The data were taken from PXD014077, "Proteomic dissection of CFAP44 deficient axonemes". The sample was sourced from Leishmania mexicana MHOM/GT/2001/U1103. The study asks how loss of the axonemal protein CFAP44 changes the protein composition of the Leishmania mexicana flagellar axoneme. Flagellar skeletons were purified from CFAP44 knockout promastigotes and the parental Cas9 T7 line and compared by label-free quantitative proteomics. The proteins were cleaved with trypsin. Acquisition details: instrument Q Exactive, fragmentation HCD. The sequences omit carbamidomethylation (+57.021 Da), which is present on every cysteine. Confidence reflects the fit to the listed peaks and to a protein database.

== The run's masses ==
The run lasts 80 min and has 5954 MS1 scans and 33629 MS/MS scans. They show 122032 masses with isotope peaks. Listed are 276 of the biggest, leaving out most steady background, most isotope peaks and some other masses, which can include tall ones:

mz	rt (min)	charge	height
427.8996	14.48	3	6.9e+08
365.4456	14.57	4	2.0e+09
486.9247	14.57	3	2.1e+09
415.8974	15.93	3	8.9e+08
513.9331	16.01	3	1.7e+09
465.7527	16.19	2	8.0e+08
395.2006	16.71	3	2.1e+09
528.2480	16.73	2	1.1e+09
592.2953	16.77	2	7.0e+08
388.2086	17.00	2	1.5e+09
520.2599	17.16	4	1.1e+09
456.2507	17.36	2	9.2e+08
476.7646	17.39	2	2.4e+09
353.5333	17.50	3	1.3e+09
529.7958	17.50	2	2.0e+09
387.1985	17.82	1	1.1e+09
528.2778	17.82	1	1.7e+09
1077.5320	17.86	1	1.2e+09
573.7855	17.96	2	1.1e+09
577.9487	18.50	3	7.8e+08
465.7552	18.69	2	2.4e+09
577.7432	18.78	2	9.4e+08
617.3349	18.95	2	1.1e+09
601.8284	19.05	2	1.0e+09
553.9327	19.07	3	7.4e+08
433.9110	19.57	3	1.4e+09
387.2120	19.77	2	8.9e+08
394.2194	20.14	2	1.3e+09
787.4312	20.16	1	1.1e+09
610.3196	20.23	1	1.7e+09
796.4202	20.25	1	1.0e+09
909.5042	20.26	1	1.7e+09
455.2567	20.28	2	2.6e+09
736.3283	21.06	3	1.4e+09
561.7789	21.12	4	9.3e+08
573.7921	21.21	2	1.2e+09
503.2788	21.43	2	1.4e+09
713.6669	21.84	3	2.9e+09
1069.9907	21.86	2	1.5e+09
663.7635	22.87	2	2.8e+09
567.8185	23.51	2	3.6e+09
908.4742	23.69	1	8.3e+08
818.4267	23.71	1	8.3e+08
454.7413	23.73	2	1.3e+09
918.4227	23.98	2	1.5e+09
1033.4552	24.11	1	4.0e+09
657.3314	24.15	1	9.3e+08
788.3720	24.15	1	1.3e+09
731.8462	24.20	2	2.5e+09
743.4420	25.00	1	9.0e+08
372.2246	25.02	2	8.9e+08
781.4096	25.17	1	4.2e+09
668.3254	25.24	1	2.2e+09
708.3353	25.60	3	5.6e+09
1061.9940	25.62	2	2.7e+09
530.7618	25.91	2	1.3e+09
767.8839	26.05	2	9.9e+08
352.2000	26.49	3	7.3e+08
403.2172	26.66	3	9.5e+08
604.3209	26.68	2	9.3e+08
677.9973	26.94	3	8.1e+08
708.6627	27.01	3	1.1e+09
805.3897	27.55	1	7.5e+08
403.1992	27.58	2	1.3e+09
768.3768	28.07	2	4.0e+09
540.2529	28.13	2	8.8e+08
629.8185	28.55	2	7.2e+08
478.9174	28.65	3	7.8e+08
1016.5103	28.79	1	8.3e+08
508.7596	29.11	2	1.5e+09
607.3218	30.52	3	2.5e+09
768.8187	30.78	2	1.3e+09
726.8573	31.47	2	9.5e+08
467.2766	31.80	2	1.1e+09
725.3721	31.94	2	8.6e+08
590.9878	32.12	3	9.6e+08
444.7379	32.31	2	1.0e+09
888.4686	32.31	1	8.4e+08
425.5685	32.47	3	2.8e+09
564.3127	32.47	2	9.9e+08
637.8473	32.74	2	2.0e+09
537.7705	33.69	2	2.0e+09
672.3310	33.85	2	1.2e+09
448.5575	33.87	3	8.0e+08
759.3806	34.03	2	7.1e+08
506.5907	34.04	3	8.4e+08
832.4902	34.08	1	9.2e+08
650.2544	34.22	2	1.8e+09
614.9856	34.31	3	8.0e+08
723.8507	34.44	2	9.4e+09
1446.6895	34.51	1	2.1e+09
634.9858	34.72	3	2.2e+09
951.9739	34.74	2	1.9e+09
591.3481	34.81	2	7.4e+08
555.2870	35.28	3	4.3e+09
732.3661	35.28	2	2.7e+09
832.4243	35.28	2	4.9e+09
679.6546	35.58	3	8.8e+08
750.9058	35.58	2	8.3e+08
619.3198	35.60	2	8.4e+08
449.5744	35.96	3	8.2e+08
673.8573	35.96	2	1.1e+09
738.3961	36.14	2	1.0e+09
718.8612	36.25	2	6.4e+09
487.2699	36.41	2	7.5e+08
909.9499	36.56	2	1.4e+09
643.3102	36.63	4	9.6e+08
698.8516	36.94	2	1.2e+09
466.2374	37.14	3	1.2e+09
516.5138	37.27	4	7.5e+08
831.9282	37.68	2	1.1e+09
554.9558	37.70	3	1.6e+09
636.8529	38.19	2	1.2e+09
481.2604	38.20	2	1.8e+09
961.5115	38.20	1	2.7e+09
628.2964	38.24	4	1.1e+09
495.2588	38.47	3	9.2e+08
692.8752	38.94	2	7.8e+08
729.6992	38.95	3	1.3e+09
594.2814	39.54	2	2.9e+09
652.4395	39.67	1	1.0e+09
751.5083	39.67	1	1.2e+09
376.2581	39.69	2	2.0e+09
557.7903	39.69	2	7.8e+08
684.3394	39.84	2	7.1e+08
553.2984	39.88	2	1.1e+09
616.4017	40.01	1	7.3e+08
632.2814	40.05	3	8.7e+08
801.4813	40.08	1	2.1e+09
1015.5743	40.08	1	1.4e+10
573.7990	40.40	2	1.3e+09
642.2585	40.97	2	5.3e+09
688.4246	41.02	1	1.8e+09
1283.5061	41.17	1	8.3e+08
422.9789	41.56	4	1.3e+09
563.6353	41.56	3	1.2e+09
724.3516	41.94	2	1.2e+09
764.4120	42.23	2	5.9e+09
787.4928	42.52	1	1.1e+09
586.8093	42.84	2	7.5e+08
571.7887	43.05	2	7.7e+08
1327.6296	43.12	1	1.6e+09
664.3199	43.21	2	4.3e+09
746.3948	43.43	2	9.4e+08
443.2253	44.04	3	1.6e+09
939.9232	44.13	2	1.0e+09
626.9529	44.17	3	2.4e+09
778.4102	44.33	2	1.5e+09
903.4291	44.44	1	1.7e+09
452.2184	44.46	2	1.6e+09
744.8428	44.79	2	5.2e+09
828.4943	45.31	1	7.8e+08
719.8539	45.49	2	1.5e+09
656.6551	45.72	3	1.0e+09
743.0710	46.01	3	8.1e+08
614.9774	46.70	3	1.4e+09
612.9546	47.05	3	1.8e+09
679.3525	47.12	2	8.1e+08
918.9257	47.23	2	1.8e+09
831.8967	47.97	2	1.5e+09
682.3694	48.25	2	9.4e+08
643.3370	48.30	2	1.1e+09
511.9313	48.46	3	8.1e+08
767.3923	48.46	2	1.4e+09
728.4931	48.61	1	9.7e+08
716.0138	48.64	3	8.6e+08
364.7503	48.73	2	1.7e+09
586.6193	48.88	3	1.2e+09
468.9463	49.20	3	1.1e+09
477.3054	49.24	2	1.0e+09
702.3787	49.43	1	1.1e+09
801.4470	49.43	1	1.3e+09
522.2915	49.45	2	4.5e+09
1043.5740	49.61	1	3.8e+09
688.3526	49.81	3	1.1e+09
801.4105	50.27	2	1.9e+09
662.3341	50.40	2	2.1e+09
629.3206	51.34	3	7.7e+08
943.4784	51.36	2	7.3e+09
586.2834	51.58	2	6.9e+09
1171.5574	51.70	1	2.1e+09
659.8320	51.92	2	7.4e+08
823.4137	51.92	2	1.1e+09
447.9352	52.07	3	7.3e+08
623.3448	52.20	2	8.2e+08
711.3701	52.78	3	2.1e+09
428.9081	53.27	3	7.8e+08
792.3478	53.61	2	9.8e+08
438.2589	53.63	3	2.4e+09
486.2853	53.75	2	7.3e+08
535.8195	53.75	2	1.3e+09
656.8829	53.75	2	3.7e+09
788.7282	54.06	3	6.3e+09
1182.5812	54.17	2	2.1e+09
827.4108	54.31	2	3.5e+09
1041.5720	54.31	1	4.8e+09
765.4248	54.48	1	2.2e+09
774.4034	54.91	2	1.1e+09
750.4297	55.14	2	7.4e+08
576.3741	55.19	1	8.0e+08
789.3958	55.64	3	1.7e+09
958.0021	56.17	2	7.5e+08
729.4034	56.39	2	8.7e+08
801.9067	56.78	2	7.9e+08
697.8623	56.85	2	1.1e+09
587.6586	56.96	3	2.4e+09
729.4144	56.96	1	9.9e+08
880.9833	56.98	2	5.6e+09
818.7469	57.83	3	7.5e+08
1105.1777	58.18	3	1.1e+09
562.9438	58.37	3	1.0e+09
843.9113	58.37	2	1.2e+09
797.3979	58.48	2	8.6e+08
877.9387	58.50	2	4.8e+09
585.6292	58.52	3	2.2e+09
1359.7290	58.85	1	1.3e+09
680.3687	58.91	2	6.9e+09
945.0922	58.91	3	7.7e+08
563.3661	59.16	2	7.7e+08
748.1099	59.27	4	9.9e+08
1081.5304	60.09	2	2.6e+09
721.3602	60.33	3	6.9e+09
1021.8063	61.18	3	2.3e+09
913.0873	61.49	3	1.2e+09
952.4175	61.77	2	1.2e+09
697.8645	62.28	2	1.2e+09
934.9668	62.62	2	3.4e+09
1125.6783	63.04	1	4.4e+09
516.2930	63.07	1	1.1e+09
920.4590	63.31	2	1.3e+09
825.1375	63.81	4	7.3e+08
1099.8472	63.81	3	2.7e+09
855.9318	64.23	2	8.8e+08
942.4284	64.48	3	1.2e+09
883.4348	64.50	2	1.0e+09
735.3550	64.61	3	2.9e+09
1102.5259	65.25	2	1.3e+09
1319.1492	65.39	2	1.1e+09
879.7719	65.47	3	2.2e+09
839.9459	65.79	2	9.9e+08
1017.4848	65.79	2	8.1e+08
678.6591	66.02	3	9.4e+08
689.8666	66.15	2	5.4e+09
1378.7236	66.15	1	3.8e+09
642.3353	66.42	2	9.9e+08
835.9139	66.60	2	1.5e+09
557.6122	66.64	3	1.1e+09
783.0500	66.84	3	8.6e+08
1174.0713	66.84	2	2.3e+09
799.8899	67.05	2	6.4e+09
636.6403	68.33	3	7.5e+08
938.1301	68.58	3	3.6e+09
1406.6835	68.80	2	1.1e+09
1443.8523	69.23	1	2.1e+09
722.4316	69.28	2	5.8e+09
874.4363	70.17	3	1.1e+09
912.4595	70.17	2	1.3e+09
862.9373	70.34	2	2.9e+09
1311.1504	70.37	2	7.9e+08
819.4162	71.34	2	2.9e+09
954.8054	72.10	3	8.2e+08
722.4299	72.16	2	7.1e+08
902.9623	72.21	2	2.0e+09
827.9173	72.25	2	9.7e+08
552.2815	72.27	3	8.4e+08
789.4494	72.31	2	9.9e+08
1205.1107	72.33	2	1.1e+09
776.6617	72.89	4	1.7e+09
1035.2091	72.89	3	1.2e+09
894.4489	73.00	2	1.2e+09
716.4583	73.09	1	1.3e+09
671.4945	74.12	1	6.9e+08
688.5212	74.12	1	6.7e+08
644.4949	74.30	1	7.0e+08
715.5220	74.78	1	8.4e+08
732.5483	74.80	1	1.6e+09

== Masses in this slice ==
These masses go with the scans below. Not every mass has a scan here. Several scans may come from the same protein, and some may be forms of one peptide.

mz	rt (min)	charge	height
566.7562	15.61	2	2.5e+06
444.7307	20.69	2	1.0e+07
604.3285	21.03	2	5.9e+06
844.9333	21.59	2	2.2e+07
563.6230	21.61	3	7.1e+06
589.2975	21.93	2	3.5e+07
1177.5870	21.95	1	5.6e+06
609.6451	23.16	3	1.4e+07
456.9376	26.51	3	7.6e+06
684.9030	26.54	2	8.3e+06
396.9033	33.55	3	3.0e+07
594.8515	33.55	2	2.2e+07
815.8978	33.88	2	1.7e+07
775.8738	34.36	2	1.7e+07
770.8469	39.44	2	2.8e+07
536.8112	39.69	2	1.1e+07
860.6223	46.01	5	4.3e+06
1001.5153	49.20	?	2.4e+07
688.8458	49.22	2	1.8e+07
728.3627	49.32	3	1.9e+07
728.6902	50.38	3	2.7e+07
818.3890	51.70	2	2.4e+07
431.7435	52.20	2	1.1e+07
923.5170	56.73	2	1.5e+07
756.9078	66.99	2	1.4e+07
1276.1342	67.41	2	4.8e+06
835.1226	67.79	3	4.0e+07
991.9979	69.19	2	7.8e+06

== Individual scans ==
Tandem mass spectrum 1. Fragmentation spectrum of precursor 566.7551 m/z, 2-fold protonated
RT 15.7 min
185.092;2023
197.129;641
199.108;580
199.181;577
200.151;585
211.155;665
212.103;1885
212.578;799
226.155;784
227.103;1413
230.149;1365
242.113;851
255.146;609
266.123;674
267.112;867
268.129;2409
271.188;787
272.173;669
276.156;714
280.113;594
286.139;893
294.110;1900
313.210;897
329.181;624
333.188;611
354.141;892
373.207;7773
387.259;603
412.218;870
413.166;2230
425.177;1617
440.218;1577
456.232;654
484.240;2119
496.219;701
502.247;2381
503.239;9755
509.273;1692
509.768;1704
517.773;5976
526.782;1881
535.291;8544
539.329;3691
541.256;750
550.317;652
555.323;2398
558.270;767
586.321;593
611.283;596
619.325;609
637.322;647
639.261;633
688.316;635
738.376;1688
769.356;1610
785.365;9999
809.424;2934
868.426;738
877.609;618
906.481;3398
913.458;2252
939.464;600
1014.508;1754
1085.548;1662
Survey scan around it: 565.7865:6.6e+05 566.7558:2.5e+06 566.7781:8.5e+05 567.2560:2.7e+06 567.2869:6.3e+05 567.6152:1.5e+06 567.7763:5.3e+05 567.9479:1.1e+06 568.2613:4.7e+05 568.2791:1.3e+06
Proposed peptide: unknown

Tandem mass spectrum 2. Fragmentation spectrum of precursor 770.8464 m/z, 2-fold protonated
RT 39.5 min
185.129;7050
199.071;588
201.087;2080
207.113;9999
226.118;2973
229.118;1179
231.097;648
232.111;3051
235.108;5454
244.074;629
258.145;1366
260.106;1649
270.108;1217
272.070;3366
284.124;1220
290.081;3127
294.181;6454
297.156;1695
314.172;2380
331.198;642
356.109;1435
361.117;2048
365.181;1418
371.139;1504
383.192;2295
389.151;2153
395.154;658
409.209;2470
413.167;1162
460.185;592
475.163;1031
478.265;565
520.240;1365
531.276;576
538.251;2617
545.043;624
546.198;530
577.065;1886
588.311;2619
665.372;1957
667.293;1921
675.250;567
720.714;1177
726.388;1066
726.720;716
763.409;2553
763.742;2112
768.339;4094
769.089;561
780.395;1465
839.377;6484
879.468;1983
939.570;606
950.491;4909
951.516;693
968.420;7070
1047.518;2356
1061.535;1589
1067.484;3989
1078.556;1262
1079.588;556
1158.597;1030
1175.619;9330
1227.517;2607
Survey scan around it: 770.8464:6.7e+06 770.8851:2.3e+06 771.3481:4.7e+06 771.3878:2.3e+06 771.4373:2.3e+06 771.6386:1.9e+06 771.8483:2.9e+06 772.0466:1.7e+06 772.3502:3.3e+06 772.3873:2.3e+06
Proposed peptide: LAECVEATEEDFK (99%)
Fragment matches: 294.181 y(2); 409.209 y(3); 538.251 y(4); 667.293 y(5); 768.339 y(6); 839.377 y(7); 968.420 y(8); 1067.484 y(9); 1227.517 y(10); 185.129 b(2); 314.172 b(3); 520.240 y(4)-H2O; 361.117 int AEC; 371.139 int ECV-H2O; 389.151 int ECV; 460.185 int AECV
Apparently also in the isolation window: SFMPQAVDRYAQK [z=2] - 235.108 b(2); 665.372 y(5); 780.395 y(6); 879.468 y(7); 1078.556 y(9); 1175.619 y(10)

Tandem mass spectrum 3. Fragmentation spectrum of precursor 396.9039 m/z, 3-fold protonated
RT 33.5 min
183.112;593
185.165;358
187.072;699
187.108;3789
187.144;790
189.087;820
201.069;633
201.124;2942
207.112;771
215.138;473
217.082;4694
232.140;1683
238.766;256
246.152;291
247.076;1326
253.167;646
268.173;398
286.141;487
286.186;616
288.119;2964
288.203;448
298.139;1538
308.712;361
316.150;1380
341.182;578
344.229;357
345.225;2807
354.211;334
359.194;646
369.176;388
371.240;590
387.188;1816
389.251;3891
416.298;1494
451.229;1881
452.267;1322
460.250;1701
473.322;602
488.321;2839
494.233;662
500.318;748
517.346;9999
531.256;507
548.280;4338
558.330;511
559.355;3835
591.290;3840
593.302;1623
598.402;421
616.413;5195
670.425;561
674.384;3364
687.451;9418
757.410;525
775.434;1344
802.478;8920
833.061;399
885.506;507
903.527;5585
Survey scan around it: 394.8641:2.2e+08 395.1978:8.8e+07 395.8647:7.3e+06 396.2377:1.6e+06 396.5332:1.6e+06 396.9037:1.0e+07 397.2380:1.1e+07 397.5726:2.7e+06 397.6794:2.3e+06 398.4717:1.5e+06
Proposed peptide: SVVTDAVTLRK (99%)
Fragment matches: 416.298 y(3); 517.346 y(4); 616.413 y(5); 308.712 y(5)²⁺; 687.451 y(6); 344.229 y(6)²⁺; 802.478 y(7); 903.527 y(8); 452.267 y(8)²⁺; 187.108 b(2); 286.186 y(2)-NH3; 500.318 y(4)-NH3; 598.402 y(5)-H2O; 670.425 y(6)-NH3; 183.112 int VT-H2O; 187.072 int DA; 187.144 int TL-CO; 189.087 int TD-CO; 201.124 int VT; 215.138 int TL; 217.082 int TD; 286.141 int DAV; 288.119 int TDA; 298.139 int VTD-H2O; 316.150 int VTD; 371.240 int TLR; 387.188 int VTDA

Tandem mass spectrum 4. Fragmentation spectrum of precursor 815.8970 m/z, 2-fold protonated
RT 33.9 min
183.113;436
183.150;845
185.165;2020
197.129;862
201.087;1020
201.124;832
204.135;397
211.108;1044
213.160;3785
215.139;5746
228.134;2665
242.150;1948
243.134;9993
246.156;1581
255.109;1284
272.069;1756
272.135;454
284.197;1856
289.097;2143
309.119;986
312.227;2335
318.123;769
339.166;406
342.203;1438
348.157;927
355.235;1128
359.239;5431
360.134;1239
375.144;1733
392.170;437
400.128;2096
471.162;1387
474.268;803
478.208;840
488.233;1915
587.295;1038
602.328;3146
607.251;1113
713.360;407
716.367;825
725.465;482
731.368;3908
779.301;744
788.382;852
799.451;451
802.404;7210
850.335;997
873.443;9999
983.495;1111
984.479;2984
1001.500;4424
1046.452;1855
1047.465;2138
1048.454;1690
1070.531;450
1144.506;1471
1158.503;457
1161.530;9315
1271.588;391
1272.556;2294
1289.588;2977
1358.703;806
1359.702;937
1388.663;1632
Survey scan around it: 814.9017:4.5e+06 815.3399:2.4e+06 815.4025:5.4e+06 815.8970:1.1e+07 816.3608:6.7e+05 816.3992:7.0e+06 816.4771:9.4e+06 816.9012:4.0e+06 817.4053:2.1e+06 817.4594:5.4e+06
Proposed peptide: LEVQCQAAEQDIAR (99%)
Fragment matches: 246.156 y(2); 359.239 y(3); 474.268 y(4); 602.328 y(5); 731.368 y(6); 802.404 y(7); 873.443 y(8); 1001.500 y(9); 1161.530 y(10); 1289.588 y(11); 1388.663 y(12); 243.134 b(2); 342.203 b(3); 1272.556 b(11); 713.360 y(6)-H2O; 983.495 y(9)-H2O; 984.479 y(9)-NH3; 1144.506 y(10)-NH3; 1271.588 y(11)-H2O; 215.139 a(2); 201.087 int AE; 228.134 int VQ; 289.097 int QC; 360.134 int CQA

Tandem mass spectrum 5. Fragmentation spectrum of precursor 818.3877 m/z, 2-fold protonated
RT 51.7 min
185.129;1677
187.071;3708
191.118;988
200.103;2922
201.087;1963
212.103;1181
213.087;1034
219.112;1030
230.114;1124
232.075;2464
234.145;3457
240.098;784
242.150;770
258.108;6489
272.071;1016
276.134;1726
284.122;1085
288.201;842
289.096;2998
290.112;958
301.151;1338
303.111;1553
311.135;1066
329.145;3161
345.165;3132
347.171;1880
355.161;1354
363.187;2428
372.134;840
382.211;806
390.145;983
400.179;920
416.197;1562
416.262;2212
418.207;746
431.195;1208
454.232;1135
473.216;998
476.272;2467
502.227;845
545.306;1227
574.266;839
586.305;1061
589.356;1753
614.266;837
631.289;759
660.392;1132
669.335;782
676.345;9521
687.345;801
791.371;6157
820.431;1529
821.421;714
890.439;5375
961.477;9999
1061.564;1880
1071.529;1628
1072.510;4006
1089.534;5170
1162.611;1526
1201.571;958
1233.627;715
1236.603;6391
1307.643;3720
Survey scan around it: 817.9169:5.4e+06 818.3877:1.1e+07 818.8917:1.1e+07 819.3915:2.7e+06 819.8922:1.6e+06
Proposed peptide: AAGEAFQAVDMEQLR (90%)
Fragment matches: 288.201 y(2); 416.262 y(3); 545.306 y(4); 676.345 y(5); 791.371 y(6); 890.439 y(7); 961.477 y(8); 1089.534 y(9); 1236.603 y(10); 1307.643 y(11); 200.103 b(3); 329.145 b(4); 400.179 b(5); 1071.529 y(9)-H2O; 1072.510 y(9)-NH3; 311.135 b(4)-H2O; 301.151 a(4); 187.071 int GE; 191.118 int AF-CO; 201.087 int EA; 219.112 int AF; 230.114 int EQ-CO; 240.098 int EQ-H2O; 242.150 int QL; 258.108 int EQ; 276.134 int FQ; 347.171 int AFQ; 418.207 int AFQA
Apparently also in the isolation window: IACQTGLACALIESK [z=2] - 185.129 b(2); 234.145 y(2); 363.187 y(3); 473.216 b(4); 476.272 y(4); 574.266 b(5); 589.356 y(5); 631.289 b(6); 660.392 y(6); 1061.564 y(10); 1162.611 y(11)

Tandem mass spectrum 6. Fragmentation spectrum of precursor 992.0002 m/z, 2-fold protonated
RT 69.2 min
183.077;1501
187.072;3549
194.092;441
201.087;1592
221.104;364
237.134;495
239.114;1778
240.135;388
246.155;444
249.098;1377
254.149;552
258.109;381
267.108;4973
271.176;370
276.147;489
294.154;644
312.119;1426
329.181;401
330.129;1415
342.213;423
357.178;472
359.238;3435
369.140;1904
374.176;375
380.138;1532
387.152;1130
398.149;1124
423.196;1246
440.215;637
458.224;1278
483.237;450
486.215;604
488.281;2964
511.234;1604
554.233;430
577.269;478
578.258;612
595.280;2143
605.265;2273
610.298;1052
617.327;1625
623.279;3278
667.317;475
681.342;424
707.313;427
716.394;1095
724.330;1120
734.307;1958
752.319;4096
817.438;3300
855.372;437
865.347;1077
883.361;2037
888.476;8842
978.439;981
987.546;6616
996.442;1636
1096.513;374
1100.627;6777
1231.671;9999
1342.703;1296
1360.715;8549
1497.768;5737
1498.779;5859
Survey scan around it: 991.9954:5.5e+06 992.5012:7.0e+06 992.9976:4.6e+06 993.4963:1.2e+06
Proposed peptide: EAEGVHEMLVATVEEAIR (99%)
Fragment matches: 359.238 y(3); 488.281 y(4); 617.327 y(5); 716.394 y(6); 817.438 y(7); 888.476 y(8); 987.546 y(9); 1100.627 y(10); 1231.671 y(11); 1360.715 y(12); 1497.768 y(13); 201.087 b(2); 330.129 b(3); 387.152 b(4); 486.215 b(5); 623.279 b(6); 752.319 b(7); 883.361 b(8); 996.442 b(9); 271.176 y(2)-NH3; 342.213 y(3)-NH3; 1342.703 y(12)-H2O; 183.077 b(2)-H2O; 312.119 b(3)-H2O; 369.140 b(4)-H2O; 605.265 b(6)-H2O; 734.307 b(7)-H2O; 865.347 b(8)-H2O; 978.439 b(9)-H2O; 458.224 a(5); 595.280 a(6); 187.072 int EG; 237.134 int VH; 239.114 int HE-CO; 249.098 int HE-H2O; 258.109 int AEG; 267.108 int HE; 294.154 int GVH; 357.178 int AEGV; 374.176 int EML; 380.138 int HEM-H2O; 398.149 int HEM; 423.196 int EGVH; 511.234 int HEML; 1498.779 y(13) isotope

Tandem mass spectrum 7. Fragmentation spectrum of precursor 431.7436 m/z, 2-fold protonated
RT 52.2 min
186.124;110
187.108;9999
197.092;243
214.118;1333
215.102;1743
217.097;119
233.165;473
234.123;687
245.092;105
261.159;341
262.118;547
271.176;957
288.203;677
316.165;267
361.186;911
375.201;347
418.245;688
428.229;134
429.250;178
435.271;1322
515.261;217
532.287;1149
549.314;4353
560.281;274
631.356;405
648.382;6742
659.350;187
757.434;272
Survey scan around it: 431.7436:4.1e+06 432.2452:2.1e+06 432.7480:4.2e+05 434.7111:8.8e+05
Proposed peptide: DVVNFLR (99%)
Fragment matches: 288.203 y(2); 435.271 y(3); 549.314 y(4); 648.382 y(5); 215.102 b(2); 271.176 y(2)-NH3; 418.245 y(3)-NH3; 532.287 y(4)-NH3; 631.356 y(5)-NH3; 197.092 b(2)-H2O; 187.108 a(2); 186.124 int VN-CO; 214.118 int VN; 233.165 int FL-CO; 234.123 int NF-CO; 261.159 int FL; 262.118 int NF; 361.186 int VNF; 375.201 int NFL

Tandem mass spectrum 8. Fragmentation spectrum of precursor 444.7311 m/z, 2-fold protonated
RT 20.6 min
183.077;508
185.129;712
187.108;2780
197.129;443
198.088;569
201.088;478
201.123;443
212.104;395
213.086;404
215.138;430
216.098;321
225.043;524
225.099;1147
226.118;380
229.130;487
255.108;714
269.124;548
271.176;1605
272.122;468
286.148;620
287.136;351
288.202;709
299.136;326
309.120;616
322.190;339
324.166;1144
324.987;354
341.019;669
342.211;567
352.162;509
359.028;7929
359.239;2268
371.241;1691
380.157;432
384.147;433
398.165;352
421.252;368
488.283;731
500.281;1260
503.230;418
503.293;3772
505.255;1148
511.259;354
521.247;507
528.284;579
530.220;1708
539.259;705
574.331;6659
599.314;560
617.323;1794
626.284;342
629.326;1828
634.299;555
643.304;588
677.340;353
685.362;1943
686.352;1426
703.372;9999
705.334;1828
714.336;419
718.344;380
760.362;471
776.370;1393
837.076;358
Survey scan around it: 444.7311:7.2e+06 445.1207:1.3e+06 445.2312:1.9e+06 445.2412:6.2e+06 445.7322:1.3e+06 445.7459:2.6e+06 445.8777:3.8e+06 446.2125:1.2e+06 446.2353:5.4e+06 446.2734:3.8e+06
Proposed peptide: REDELAR (90%)
Fragment matches: 359.239 y(3); 488.283 y(4); 286.148 b(2); 530.220 b(4); 643.304 b(5); 714.336 b(6); 229.130 y(2)-NH3; 342.211 y(3)-NH3; 269.124 b(2)-NH3; 384.147 b(3)-NH3

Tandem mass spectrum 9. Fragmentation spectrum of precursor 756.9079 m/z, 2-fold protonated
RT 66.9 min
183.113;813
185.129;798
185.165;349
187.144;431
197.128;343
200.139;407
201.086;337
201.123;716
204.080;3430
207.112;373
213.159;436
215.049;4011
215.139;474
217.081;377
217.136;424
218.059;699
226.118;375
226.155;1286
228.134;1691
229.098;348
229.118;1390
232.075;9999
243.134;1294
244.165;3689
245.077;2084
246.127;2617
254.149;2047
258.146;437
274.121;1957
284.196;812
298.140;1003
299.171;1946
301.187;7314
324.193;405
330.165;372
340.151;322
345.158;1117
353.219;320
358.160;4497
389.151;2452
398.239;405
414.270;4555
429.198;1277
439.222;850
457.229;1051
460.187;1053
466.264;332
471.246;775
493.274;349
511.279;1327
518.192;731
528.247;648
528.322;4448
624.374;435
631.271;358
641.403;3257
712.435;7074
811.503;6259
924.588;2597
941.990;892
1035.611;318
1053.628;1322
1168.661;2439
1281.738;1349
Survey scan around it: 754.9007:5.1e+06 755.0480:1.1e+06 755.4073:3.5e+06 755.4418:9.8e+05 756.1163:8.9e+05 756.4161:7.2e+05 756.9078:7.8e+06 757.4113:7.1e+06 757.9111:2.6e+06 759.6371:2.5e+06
Proposed peptide: ACLDELVALNLGPK (99%)
Fragment matches: 244.165 y(2); 301.187 y(3); 414.270 y(4); 641.403 y(6); 712.435 y(7); 811.503 y(8); 924.588 y(9); 1053.628 y(10); 1168.661 y(11); 1281.738 y(12); 232.075 b(2); 345.158 b(3); 460.187 b(4); 226.155 y(2)-H2O; 624.374 y(6)-NH3; 1035.611 y(10)-H2O; 204.080 a(2); 185.129 int AL; 185.165 int LV-CO; 200.139 int LN-CO; 201.123 int LD-CO; 213.159 int LV; 215.139 int EL-CO; 217.081 int DE-CO; 228.134 int LN; 229.118 int LD; 243.134 int EL; 245.077 int DE; 246.127 int CL-CO; 274.121 int CL; 284.196 int LVA; 299.171 int ALN; 340.151 int LDE-H2O; 358.160 int LDE; 389.151 int CLD; 398.239 int VALN; 457.229 int DELV; 471.246 int LDEL; 518.192 int CLDE

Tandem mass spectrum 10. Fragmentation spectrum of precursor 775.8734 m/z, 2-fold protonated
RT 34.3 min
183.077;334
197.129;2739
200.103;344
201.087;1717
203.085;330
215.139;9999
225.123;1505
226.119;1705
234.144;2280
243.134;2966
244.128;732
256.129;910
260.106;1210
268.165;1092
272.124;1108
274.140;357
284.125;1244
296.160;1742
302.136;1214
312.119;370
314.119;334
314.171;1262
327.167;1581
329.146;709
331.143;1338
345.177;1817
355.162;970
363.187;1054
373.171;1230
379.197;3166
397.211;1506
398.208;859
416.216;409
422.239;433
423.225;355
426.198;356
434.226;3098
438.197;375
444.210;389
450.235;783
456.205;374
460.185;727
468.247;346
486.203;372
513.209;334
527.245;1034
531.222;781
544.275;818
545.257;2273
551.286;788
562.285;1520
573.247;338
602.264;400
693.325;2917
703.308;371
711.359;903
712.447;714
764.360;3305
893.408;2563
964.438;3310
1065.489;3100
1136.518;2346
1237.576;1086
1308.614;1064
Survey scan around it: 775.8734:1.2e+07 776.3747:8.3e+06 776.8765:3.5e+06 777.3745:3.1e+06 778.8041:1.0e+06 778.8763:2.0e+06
Proposed peptide: EIATATAEAMQAESK (99%)
Fragment matches: 234.144 y(2); 363.187 y(3); 434.226 y(4); 562.285 y(5); 693.325 y(6); 764.360 y(7); 893.408 y(8); 964.438 y(9); 1065.489 y(10); 1136.518 y(11); 1237.576 y(12); 1308.614 y(13); 711.359 y(14)²⁺; 243.134 b(2); 314.171 b(3); 345.177 y(3)-H2O; 416.216 y(4)-H2O; 544.275 y(5)-H2O; 545.257 y(5)-NH3; 438.197 y(8)-H2O²⁺; 225.123 b(2)-H2O; 296.160 b(3)-H2O; 397.211 b(4)-H2O; 468.247 b(5)-H2O; 215.139 a(2); 183.077 int AE-H2O; 200.103 int QA; 201.087 int AE; 203.085 int AM; 226.119 int ATA-H2O; 244.128 int ATA; 256.129 int TAT-H2O; 260.106 int MQ; 272.124 int AEA; 274.140 int TAT; 284.125 int TAE-H2O; 302.136 int TAE; 329.146 int QAE; 331.143 int AMQ; 373.171 int ATAE; 460.185 int EAMQ

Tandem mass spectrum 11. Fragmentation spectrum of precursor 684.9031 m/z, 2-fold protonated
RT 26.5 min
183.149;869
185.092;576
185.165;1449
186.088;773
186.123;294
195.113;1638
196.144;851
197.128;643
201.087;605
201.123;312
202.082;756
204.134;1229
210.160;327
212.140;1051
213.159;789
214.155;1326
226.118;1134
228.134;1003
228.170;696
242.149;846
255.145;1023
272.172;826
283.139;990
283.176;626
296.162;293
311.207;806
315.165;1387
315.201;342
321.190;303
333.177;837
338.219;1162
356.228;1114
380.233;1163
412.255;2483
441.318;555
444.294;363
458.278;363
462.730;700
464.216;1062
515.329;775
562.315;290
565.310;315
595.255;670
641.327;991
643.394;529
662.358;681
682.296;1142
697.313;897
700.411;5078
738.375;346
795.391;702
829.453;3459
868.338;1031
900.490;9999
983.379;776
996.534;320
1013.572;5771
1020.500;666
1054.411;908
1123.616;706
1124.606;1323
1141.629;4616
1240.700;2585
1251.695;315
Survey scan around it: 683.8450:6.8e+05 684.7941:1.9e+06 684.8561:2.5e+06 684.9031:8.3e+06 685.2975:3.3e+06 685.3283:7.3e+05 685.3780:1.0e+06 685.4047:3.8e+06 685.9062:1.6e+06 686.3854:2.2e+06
Proposed peptide: KVQIAEGQAAVVR (99%)
Fragment matches: 444.294 y(4); 515.329 y(5); 643.394 y(6); 700.411 y(7); 829.453 y(8); 900.490 y(9); 1013.572 y(10); 1141.629 y(11); 1240.700 y(12); 228.170 b(2); 356.228 b(3); 1123.616 y(11)-H2O; 1124.606 y(11)-NH3; 562.315 y(11)-H2O²⁺; 210.160 b(2)-H2O; 338.219 b(3)-H2O; 186.088 int GQ; 201.087 int AE; 214.155 int QI-CO; 228.134 int VQ; 242.149 int QI; 412.255 int VQIA

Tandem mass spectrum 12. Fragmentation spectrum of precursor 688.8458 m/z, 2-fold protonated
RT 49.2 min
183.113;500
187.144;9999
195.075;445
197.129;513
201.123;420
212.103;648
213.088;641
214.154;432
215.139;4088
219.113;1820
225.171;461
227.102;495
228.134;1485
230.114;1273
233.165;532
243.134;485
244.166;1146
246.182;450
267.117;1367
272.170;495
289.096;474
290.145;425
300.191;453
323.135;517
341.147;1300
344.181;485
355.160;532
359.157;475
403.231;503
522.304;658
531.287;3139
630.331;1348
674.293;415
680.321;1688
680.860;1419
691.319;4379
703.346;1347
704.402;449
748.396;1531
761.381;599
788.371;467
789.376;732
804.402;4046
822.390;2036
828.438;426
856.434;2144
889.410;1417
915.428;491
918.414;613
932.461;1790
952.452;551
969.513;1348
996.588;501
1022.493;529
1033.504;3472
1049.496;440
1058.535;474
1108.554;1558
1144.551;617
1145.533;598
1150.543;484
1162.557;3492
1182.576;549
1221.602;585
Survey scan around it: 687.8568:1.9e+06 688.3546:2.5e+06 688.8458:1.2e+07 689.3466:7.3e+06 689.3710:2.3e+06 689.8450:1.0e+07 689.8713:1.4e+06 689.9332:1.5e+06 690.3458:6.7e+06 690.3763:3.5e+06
Proposed peptide: TLETQLCGALDR (99%)
Fragment matches: 290.145 y(2); 403.231 y(3); 531.287 y(5); 691.319 y(6); 804.402 y(7); 932.461 y(8); 1033.504 y(9); 1162.557 y(10); 215.139 b(2); 344.181 b(3); 674.293 y(6)-NH3; 915.428 y(8)-NH3; 1144.551 y(10)-H2O; 1145.533 y(10)-NH3; 197.129 b(2)-H2O; 187.144 a(2); 212.103 int TQ-H2O; 230.114 int TQ; 243.134 int LE; 289.096 int CGA; 341.147 int ETQ-H2O; 359.157 int ETQ

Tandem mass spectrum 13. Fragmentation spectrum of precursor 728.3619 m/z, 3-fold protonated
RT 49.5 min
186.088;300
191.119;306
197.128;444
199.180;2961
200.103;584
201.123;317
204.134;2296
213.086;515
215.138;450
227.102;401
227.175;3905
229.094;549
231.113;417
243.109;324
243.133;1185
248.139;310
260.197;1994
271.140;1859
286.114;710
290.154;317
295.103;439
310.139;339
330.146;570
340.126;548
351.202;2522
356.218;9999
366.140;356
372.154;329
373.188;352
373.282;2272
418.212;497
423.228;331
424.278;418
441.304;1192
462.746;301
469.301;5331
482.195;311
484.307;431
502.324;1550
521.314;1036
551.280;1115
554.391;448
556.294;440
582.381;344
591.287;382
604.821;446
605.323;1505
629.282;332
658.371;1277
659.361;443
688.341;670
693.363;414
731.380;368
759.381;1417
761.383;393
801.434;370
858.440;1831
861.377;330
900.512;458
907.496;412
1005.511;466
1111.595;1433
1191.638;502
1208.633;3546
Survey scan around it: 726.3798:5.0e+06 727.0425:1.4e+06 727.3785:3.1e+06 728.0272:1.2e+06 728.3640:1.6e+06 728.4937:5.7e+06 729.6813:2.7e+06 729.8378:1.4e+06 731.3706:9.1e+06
Proposed peptide: AAQFANNGAEPPDLQHAVFGK as its M+1 isotope (80%) or AAQFANN[+0.9840]GAEPPDLQHAVFGK (10%)
Fragment matches, taking the likeliest candidate: 204.134 y(2); 351.202 y(3); 521.314 y(5); 658.371 y(6); 1111.595 y(10); 556.294 y(10)²⁺; 1208.633 y(11); 604.821 y(11)²⁺; 271.140 b(3); 418.212 b(4); 1191.638 y(11)-NH3; 243.109 int NGA; 286.114 int NNG; 310.139 int PPD; 372.154 int NGAE; 551.280 int PPDLQ; 591.287 int PDLQH; 688.341 int PPDLQH; 605.323 y(11)²⁺ isotope

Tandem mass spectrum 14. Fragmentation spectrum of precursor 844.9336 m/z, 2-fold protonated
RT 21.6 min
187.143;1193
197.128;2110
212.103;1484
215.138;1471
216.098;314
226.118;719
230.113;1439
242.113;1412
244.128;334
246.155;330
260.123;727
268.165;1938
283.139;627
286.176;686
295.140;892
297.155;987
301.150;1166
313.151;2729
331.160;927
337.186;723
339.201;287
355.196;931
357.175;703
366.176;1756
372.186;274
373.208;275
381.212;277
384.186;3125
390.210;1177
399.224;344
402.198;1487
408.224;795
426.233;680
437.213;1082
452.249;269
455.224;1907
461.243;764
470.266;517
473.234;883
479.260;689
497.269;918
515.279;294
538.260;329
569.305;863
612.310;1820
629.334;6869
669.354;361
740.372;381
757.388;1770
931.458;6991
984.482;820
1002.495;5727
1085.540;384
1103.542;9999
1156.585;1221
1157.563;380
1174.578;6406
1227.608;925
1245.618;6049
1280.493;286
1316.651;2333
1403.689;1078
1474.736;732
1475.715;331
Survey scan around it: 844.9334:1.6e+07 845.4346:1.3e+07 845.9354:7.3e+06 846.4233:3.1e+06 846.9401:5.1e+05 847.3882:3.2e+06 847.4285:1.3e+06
Proposed peptide: ITASAAATASSQPAAGSAR (99%)
Fragment matches: 246.155 y(2); 390.210 y(4); 461.243 y(5); 629.334 y(7); 757.388 y(8); 931.458 y(10); 1002.495 y(11); 1103.542 y(12); 1174.578 y(13); 1245.618 y(14); 1316.651 y(15); 1403.689 y(16); 1474.736 y(17); 215.138 b(2); 286.176 b(3); 373.208 b(4); 515.279 b(6); 612.310 y(7)-NH3; 740.372 y(8)-NH3; 984.482 y(11)-H2O; 1085.540 y(12)-H2O; 1227.608 y(14)-H2O; 197.128 b(2)-H2O; 268.165 b(3)-H2O; 355.196 b(4)-H2O; 426.233 b(5)-H2O; 497.269 b(6)-H2O; 669.354 b(8)-H2O; 187.143 a(2); 212.103 int ASA-H2O; 216.098 int SQ; 226.118 int QP; 230.113 int ASA; 242.113 int TAS-H2O; 244.128 int AAT; 260.123 int TAS; 295.140 int SQP-H2O; 297.155 int QPA; 301.150 int ASAA; 313.151 int SQP; 331.160 int TASA; 384.186 int SQPA; 455.224 int PAAGSA

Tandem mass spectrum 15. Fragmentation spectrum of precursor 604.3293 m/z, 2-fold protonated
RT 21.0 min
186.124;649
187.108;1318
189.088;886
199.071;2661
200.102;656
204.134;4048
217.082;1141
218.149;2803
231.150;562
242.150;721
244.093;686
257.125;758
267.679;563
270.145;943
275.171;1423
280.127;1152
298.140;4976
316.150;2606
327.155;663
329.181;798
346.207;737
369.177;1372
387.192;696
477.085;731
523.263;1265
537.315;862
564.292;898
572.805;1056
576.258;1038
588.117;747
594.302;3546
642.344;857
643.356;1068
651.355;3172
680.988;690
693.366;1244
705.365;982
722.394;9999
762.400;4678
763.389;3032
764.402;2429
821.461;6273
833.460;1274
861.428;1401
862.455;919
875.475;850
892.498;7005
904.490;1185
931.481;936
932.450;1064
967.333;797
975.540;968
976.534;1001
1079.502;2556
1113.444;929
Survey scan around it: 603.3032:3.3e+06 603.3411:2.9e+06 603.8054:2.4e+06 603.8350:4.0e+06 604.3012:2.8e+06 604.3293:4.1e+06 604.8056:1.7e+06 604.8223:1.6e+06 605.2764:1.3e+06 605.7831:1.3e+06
Proposed peptide: ESVAVANAYRK (90%)
Fragment matches: 537.315 y(4); 651.355 y(5); 722.394 y(6); 821.461 y(7); 892.498 y(8); 217.082 b(2); 316.150 b(3); 705.365 y(6)-NH3; 875.475 y(8)-NH3; 199.071 b(2)-H2O; 298.140 b(3)-H2O; 369.177 b(4)-H2O; 189.088 a(2); 187.108 int SV; 242.150 int AVA; 257.125 int ANA

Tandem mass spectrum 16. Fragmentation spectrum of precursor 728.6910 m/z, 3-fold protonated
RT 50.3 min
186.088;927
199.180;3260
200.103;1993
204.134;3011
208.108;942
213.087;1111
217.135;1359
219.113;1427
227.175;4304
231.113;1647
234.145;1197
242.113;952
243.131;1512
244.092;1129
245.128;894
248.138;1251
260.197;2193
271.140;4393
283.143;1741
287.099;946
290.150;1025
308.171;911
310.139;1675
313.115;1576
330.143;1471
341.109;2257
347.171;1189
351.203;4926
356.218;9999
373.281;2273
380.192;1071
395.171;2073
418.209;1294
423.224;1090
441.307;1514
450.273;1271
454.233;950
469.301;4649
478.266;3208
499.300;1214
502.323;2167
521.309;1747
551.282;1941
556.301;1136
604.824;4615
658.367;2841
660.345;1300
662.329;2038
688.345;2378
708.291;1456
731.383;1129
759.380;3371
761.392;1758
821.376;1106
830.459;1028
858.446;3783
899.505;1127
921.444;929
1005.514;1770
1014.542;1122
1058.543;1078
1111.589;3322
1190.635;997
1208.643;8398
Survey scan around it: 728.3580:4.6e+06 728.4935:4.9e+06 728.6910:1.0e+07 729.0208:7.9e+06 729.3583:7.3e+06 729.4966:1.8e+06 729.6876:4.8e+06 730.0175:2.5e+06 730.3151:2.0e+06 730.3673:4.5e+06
Proposed peptide: AAQFANN[+0.9840]GAEPPDLQHAVFGK as its M+1 isotope (75%) or AAQFAN[+0.9840]NGAEPPDLQHAVFGK as its M+1 isotope (15%)
Fragment matches, taking the likeliest candidate: 204.134 y(2); 351.203 y(3); 450.273 y(4); 521.309 y(5); 658.367 y(6); 899.505 y(8); 1014.542 y(9); 1111.589 y(10); 556.301 y(10)²⁺; 1208.643 y(11); 604.824 y(11)²⁺; 271.140 b(3); 418.209 b(4); 1190.635 y(11)-H2O; 660.345 y(12)-H2O²⁺; 244.092 int N[+0.9840]GA; 287.099 int NN[+0.9840]G; 308.171 int HAV; 310.139 int PPD; 347.171 int AQF; 423.224 int PPDL; 454.233 int PDLQ; 551.282 int PPDLQ; 662.329 int PDLQHA; 688.345 int PPDLQH

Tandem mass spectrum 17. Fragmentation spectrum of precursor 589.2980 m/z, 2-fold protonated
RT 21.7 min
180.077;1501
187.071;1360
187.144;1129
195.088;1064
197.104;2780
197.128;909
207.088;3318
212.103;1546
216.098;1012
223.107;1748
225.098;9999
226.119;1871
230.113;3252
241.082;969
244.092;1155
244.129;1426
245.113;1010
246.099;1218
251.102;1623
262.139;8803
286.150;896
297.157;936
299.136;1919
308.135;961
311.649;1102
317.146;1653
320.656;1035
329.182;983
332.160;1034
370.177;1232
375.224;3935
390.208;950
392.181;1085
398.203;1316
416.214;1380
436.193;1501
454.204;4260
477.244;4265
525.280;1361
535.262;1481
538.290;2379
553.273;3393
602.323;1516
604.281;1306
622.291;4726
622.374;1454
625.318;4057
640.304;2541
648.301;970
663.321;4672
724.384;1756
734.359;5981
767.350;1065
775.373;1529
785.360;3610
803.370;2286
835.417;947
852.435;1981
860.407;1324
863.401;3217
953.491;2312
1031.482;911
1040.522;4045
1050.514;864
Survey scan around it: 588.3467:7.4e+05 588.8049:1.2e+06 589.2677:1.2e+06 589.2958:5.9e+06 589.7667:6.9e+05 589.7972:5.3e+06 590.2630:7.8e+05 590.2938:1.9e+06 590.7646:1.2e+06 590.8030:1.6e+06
Proposed peptide: HSTQVSYLDK (99%)
Fragment matches: 262.139 y(2); 375.224 y(3); 538.290 y(4); 625.318 y(5); 724.384 y(6); 852.435 y(7); 953.491 y(8); 477.244 y(8)²⁺; 1040.522 y(9); 225.098 b(2); 454.204 b(4); 553.273 b(5); 640.304 b(6); 320.656 b(6)²⁺; 803.370 b(7); 1031.482 b(9); 244.129 y(2)-H2O; 245.113 y(2)-NH3; 835.417 y(7)-NH3; 207.088 b(2)-H2O; 308.135 b(3)-H2O; 436.193 b(4)-H2O; 535.262 b(5)-H2O; 622.291 b(6)-H2O; 311.649 b(6)-H2O²⁺; 785.360 b(7)-H2O; 197.104 a(2); 525.280 a(5); 775.373 a(7); 212.103 int TQ-H2O; 223.107 int SY-CO; 230.113 int TQ; 251.102 int SY; 299.136 int STQ-H2O; 317.146 int STQ; 329.182 int TQV; 392.181 int YLD; 416.214 int STQV

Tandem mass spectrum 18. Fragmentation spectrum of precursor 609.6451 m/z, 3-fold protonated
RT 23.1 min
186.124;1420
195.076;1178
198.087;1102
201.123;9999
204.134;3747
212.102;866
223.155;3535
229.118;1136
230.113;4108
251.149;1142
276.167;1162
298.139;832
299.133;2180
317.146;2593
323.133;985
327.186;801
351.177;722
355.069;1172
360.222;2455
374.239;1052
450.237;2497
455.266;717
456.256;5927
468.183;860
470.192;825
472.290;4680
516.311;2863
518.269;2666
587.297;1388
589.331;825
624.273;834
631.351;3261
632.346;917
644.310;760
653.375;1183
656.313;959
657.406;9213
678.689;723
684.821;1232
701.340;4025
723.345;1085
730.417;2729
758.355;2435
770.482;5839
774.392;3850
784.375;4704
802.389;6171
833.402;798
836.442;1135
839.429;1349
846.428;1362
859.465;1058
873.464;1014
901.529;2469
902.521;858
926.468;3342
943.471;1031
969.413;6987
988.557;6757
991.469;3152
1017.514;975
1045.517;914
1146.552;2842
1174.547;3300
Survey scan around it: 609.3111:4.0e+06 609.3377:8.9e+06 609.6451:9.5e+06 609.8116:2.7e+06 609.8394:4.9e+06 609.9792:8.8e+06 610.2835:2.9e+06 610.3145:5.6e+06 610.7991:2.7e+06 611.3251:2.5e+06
Proposed peptide: RAVEMGGTVSGEHGVGVGK (99%)
Fragment matches: 204.134 y(2); 360.222 y(4); 516.311 y(6); 653.375 y(7); 327.186 y(7)²⁺; 839.429 y(9); 926.468 y(10); 456.256 b(4); 587.297 b(5); 644.310 b(6); 701.340 b(7); 351.177 b(7)²⁺; 802.389 b(8); 1045.517 b(11); 1174.547 b(12); 656.313 b(13)²⁺; 684.821 b(14)²⁺; 186.124 y(2)-H2O; 784.375 b(8)-H2O; 774.392 a(8); 1017.514 a(11); 1146.552 a(12)

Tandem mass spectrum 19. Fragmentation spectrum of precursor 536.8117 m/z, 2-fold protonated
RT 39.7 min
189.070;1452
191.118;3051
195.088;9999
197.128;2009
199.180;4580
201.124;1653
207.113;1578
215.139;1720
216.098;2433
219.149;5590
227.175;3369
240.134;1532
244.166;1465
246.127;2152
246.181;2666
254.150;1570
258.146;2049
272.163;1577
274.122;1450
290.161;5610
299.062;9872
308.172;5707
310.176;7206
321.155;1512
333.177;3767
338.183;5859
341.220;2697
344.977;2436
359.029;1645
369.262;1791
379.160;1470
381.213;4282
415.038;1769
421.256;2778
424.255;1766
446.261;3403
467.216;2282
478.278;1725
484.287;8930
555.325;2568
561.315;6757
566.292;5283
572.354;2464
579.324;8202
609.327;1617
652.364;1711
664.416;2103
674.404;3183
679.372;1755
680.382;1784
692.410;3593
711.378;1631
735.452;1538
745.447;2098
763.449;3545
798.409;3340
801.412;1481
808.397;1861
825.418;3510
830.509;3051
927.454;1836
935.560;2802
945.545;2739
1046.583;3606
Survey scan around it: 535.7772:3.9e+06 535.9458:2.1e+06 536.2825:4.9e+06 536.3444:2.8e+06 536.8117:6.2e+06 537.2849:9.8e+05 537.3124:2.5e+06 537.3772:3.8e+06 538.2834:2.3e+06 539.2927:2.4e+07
Proposed peptide: HGLLGTIAYK (99%)
Fragment matches: 310.176 y(2); 381.213 y(3); 652.364 y(6); 935.560 y(9); 195.088 b(2); 308.172 b(3); 421.256 b(4); 478.278 b(5); 579.324 b(6); 692.410 b(7); 763.449 b(8); 561.315 b(6)-H2O; 674.404 b(7)-H2O; 664.416 a(7); 735.452 a(8); 254.150 int LGT-H2O; 272.163 int LGT; 341.220 int GLLG

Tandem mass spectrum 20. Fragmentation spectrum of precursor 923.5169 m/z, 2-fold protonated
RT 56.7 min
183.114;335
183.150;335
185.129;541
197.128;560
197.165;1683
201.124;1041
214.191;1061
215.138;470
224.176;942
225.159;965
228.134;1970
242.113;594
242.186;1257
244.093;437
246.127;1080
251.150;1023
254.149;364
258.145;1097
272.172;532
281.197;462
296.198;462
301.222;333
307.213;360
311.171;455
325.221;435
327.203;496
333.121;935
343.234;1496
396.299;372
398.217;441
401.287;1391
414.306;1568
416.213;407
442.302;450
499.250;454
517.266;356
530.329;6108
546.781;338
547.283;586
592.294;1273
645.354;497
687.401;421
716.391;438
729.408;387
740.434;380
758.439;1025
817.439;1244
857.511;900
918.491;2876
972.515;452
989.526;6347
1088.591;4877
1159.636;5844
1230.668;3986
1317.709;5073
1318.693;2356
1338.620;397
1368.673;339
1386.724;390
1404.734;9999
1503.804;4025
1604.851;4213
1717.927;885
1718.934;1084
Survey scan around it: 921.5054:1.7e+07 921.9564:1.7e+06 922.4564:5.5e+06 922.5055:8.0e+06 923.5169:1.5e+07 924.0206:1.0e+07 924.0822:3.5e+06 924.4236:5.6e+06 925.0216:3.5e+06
Proposed peptide: KLTVSSAAVATTADELLR (99%)
Fragment matches: 401.287 y(3); 530.329 y(4); 645.354 y(5); 716.391 y(6); 817.439 y(7); 918.491 y(8); 989.526 y(9); 1088.591 y(10); 1159.636 y(11); 1230.668 y(12); 1317.709 y(13); 1404.734 y(14); 1503.804 y(15); 1604.851 y(16); 1717.927 y(17); 242.186 b(2); 343.234 b(3); 442.302 b(4); 687.401 b(7); 758.439 b(8); 857.511 b(9); 1386.724 y(14)-H2O; 224.176 b(2)-H2O; 225.159 b(2)-NH3; 325.221 b(3)-H2O; 740.434 b(8)-H2O; 214.191 a(2); 414.306 a(4); 183.114 int TV-H2O; 197.128 int LT-H2O; 201.124 int TV; 215.138 int LT; 1718.934 y(17) isotope

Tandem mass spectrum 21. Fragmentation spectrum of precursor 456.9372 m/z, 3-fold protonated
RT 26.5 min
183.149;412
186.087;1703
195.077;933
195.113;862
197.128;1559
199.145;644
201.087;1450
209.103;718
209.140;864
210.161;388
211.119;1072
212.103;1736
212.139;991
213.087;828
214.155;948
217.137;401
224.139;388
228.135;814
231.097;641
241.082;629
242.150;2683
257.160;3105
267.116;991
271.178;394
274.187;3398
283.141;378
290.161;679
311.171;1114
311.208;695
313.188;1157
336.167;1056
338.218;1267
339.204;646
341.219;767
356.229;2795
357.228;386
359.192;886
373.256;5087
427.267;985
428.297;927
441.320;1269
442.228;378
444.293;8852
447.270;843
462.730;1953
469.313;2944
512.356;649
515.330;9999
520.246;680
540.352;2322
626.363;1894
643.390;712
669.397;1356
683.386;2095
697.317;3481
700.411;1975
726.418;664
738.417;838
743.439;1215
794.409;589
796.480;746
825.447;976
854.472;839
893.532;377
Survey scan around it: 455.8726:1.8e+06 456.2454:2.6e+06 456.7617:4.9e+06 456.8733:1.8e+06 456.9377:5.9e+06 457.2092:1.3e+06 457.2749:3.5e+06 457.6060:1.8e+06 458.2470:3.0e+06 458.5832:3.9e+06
Same neutral mass as scan 11, at another charge and at about the same time. The peaks in common include scan 11's b(3), y(4), y(5), y(6) and y(7).
Proposed peptide: KVQIAEGQAAVVR (99%)
Fragment matches: 274.187 y(2); 373.256 y(3); 444.293 y(4); 515.330 y(5); 643.390 y(6); 700.411 y(7); 356.229 b(3); 469.313 b(4); 540.352 b(5); 669.397 b(6); 726.418 b(7); 854.472 b(8); 257.160 y(2)-NH3; 427.267 y(4)-NH3; 626.363 y(6)-NH3; 683.386 y(7)-NH3; 210.161 b(2)-H2O; 338.218 b(3)-H2O; 339.204 b(3)-NH3; 441.320 a(4); 512.356 a(5); 186.087 int GQ; 199.145 int VV; 201.087 int AE; 214.155 int QI-CO; 228.135 int VQ; 242.150 int QI; 313.188 int QIA; 341.219 int VQI; 442.228 int QIAE

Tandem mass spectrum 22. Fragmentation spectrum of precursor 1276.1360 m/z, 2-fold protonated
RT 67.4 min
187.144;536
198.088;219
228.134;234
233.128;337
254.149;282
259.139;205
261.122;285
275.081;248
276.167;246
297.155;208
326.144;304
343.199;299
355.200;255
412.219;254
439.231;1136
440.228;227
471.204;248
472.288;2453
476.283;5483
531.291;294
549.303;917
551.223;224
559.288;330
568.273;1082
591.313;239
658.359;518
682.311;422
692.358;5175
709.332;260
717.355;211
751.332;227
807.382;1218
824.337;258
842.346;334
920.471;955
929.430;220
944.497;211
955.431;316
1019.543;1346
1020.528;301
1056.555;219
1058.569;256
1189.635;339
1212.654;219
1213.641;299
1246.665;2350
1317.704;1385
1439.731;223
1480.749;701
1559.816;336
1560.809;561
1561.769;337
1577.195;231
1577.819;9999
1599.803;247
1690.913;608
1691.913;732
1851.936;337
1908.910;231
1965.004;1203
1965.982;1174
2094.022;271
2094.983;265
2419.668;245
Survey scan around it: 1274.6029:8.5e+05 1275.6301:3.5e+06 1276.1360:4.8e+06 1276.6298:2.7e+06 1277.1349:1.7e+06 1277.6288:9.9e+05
Proposed peptide: GAGTGLEGGCIPYAGGIVIDTDSLTR as its M+1 isotope (99%)
Fragment matches: 276.167 y(2); 476.283 y(4); 591.313 y(5); 692.358 y(6); 807.382 y(7); 920.471 y(8); 1019.543 y(9); 1189.635 y(11); 1246.665 y(12); 1317.704 y(13); 1577.819 y(15); 1690.913 y(16); 2094.022 y(20); 259.139 y(2)-NH3; 1559.816 y(15)-H2O; 1560.809 y(15)-NH3; 326.144 b(5)-H2O; 439.231 b(6)-H2O; 568.273 b(7)-H2O; 682.311 b(9)-H2O; 842.346 b(10)-H2O; 955.431 b(11)-H2O; 228.134 int GGI; 233.128 int PY-CO; 261.122 int PY; 275.081 int GGC; 559.288 int PYAGGI; 1691.913 y(16) isotope

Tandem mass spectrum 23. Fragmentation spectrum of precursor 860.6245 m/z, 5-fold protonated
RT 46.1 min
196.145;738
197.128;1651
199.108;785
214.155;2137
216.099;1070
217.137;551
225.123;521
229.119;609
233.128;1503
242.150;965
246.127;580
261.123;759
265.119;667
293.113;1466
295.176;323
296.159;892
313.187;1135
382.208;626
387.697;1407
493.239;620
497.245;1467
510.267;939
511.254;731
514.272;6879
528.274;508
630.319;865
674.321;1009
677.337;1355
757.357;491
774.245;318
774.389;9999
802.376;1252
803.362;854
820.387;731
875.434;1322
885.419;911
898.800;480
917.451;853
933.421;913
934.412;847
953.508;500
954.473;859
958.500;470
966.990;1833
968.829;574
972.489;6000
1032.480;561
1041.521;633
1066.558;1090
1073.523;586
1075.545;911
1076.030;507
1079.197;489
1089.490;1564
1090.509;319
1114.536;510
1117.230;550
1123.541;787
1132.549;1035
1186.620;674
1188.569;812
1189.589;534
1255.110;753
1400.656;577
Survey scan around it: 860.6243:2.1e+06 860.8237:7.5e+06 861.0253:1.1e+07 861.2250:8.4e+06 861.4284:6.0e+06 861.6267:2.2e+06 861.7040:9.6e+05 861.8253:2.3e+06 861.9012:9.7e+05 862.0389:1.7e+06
Proposed peptide: QLASQYEMIDSEPDAEGNLNRRPGKPTDTLPTPYPNQR (90%)
Fragment matches: 514.272 y(4); 677.337 y(5); 774.389 y(6); 387.697 y(6)²⁺; 875.434 y(7); 972.489 y(8); 1186.620 y(10); 968.829 y(26)³⁺; 1079.197 y(29)³⁺; 242.150 b(2); 313.187 b(3); 528.274 b(5); 820.387 b(7); 1400.656 b(25)²⁺; 497.245 y(4)-NH3; 757.357 y(6)-NH3; 954.473 y(8)-H2O; 225.123 b(2)-NH3; 295.176 b(3)-H2O; 296.159 b(3)-NH3; 382.208 b(4)-H2O; 510.267 b(5)-H2O; 511.254 b(5)-NH3; 674.321 b(6)-NH3; 802.376 b(7)-H2O; 803.362 b(7)-NH3; 933.421 b(8)-H2O; 214.155 a(2); 199.108 int PT; 216.099 int SQ; 229.119 int ID; 233.128 int PY-CO; 261.123 int PY; 265.119 int YE-CO; 293.113 int YE

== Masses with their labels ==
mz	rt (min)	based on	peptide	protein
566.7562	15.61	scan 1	unknown	-
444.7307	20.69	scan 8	REDELAR	Uncharacterized protein (E9AZS1)
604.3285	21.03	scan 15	ESVAVANAYRK	D-lactate dehydrogenase (cytochrome) (E9AM50)
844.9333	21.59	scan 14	ITASAAATASSQPAAGSAR	Cilia- and flagella-associated protein 263 (E9APS7)
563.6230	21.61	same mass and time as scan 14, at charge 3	ITASAAATASSQPAAGSAR	Cilia- and flagella-associated protein 263 (E9APS7)
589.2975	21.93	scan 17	HSTQVSYLDK	Cilia- and flagella-associated protein 263 (E9APS7)
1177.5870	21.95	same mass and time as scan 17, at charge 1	HSTQVSYLDK	Cilia- and flagella-associated protein 263 (E9APS7)
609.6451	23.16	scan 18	RAVEMGGTVSGEHGVGVGK	D-lactate dehydrogenase (cytochrome) (E9AM50)
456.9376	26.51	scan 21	KVQIAEGQAAVVR	Cilia- and flagella-associated protein 263 (E9APS7)
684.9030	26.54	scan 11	KVQIAEGQAAVVR	Cilia- and flagella-associated protein 263 (E9APS7)
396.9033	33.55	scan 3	SVVTDAVTLRK	D-lactate dehydrogenase (cytochrome) (E9AM50)
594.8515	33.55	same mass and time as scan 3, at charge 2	SVVTDAVTLRK	D-lactate dehydrogenase (cytochrome) (E9AM50)
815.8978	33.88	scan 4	LEVQCQAAEQDIAR	Cilia- and flagella-associated protein 263 (E9APS7)
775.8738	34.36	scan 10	EIATATAEAMQAESK	Cilia- and flagella-associated protein 263 (E9APS7)
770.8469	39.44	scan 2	LAECVEATEEDFK	D-lactate dehydrogenase (cytochrome) (E9AM50)
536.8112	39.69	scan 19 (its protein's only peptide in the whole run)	HGLLGTIAYK	glycerol kinase (E9B6I7) (rests on one peptide)
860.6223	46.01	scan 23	QLASQYEMIDSEPDAEGNLNRRPGKPTDTLPTPYPNQR	Cytochrome c1, heme protein, mitochondrial (E9AL16)
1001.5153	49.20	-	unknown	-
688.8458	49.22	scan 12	TLETQLCGALDR	Uncharacterized protein (E9AZS1)
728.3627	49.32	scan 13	AAQFANNGAEPPDLQHAVFGK as its M+1 isotope (uncertain)	Cytochrome c1, heme protein, mitochondrial (E9AL16)
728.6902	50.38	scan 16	AAQFANN[+0.9840]GAEPPDLQHAVFGK as its M+1 isotope (uncertain)	Cytochrome c1, heme protein, mitochondrial (E9AL16)
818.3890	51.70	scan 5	AAGEAFQAVDMEQLR	Cilia- and flagella-associated protein 263 (E9APS7)
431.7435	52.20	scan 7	DVVNFLR	Cytochrome c1, heme protein, mitochondrial (E9AL16)
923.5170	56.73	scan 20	KLTVSSAAVATTADELLR	Cilia- and flagella-associated protein 263 (E9APS7)
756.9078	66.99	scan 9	ACLDELVALNLGPK	D-lactate dehydrogenase (cytochrome) (E9AM50)
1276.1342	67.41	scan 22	GAGTGLEGGCIPYAGGIVIDTDSLTR as its M+1 isotope	D-lactate dehydrogenase (cytochrome) (E9AM50)
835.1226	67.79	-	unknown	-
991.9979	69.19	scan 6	EAEGVHEMLVATVEEAIR	Cilia- and flagella-associated protein 263 (E9APS7)

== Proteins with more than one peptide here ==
- Scans 2, 3, 9, 15, 18 and 22: 6 peptides of D-lactate dehydrogenase (cytochrome) (LMXM_08_29_0280, E9AM50). These scans cover residues 21-45, 89-114, 273-283, 372-384 and 426-444 of its 491 residues.
- Scans 4, 5, 6, 10, 11, 14, 17, 20 and 21: 8 peptides of Cilia- and flagella-associated protein 263 (LMXM_14_0820, E9APS7). These scans cover residues 217-234, 276-293, 299-322, 332-346, 411-425, 464-476 and 507-525 of its 574 residues.
- Scans 7, 13, 16 and 23: 3 peptides of Cytochrome c1, heme protein, mitochondrial (LMXM_07_0060, E9AL16). These scans cover residues 68-126 and 199-205 of its 258 residues.
- Scans 8 and 12: 2 peptides of Uncharacterized protein (LMXM_28_1040, E9AZS1). These scans cover residues 349-360 and 367-373 of its 841 residues.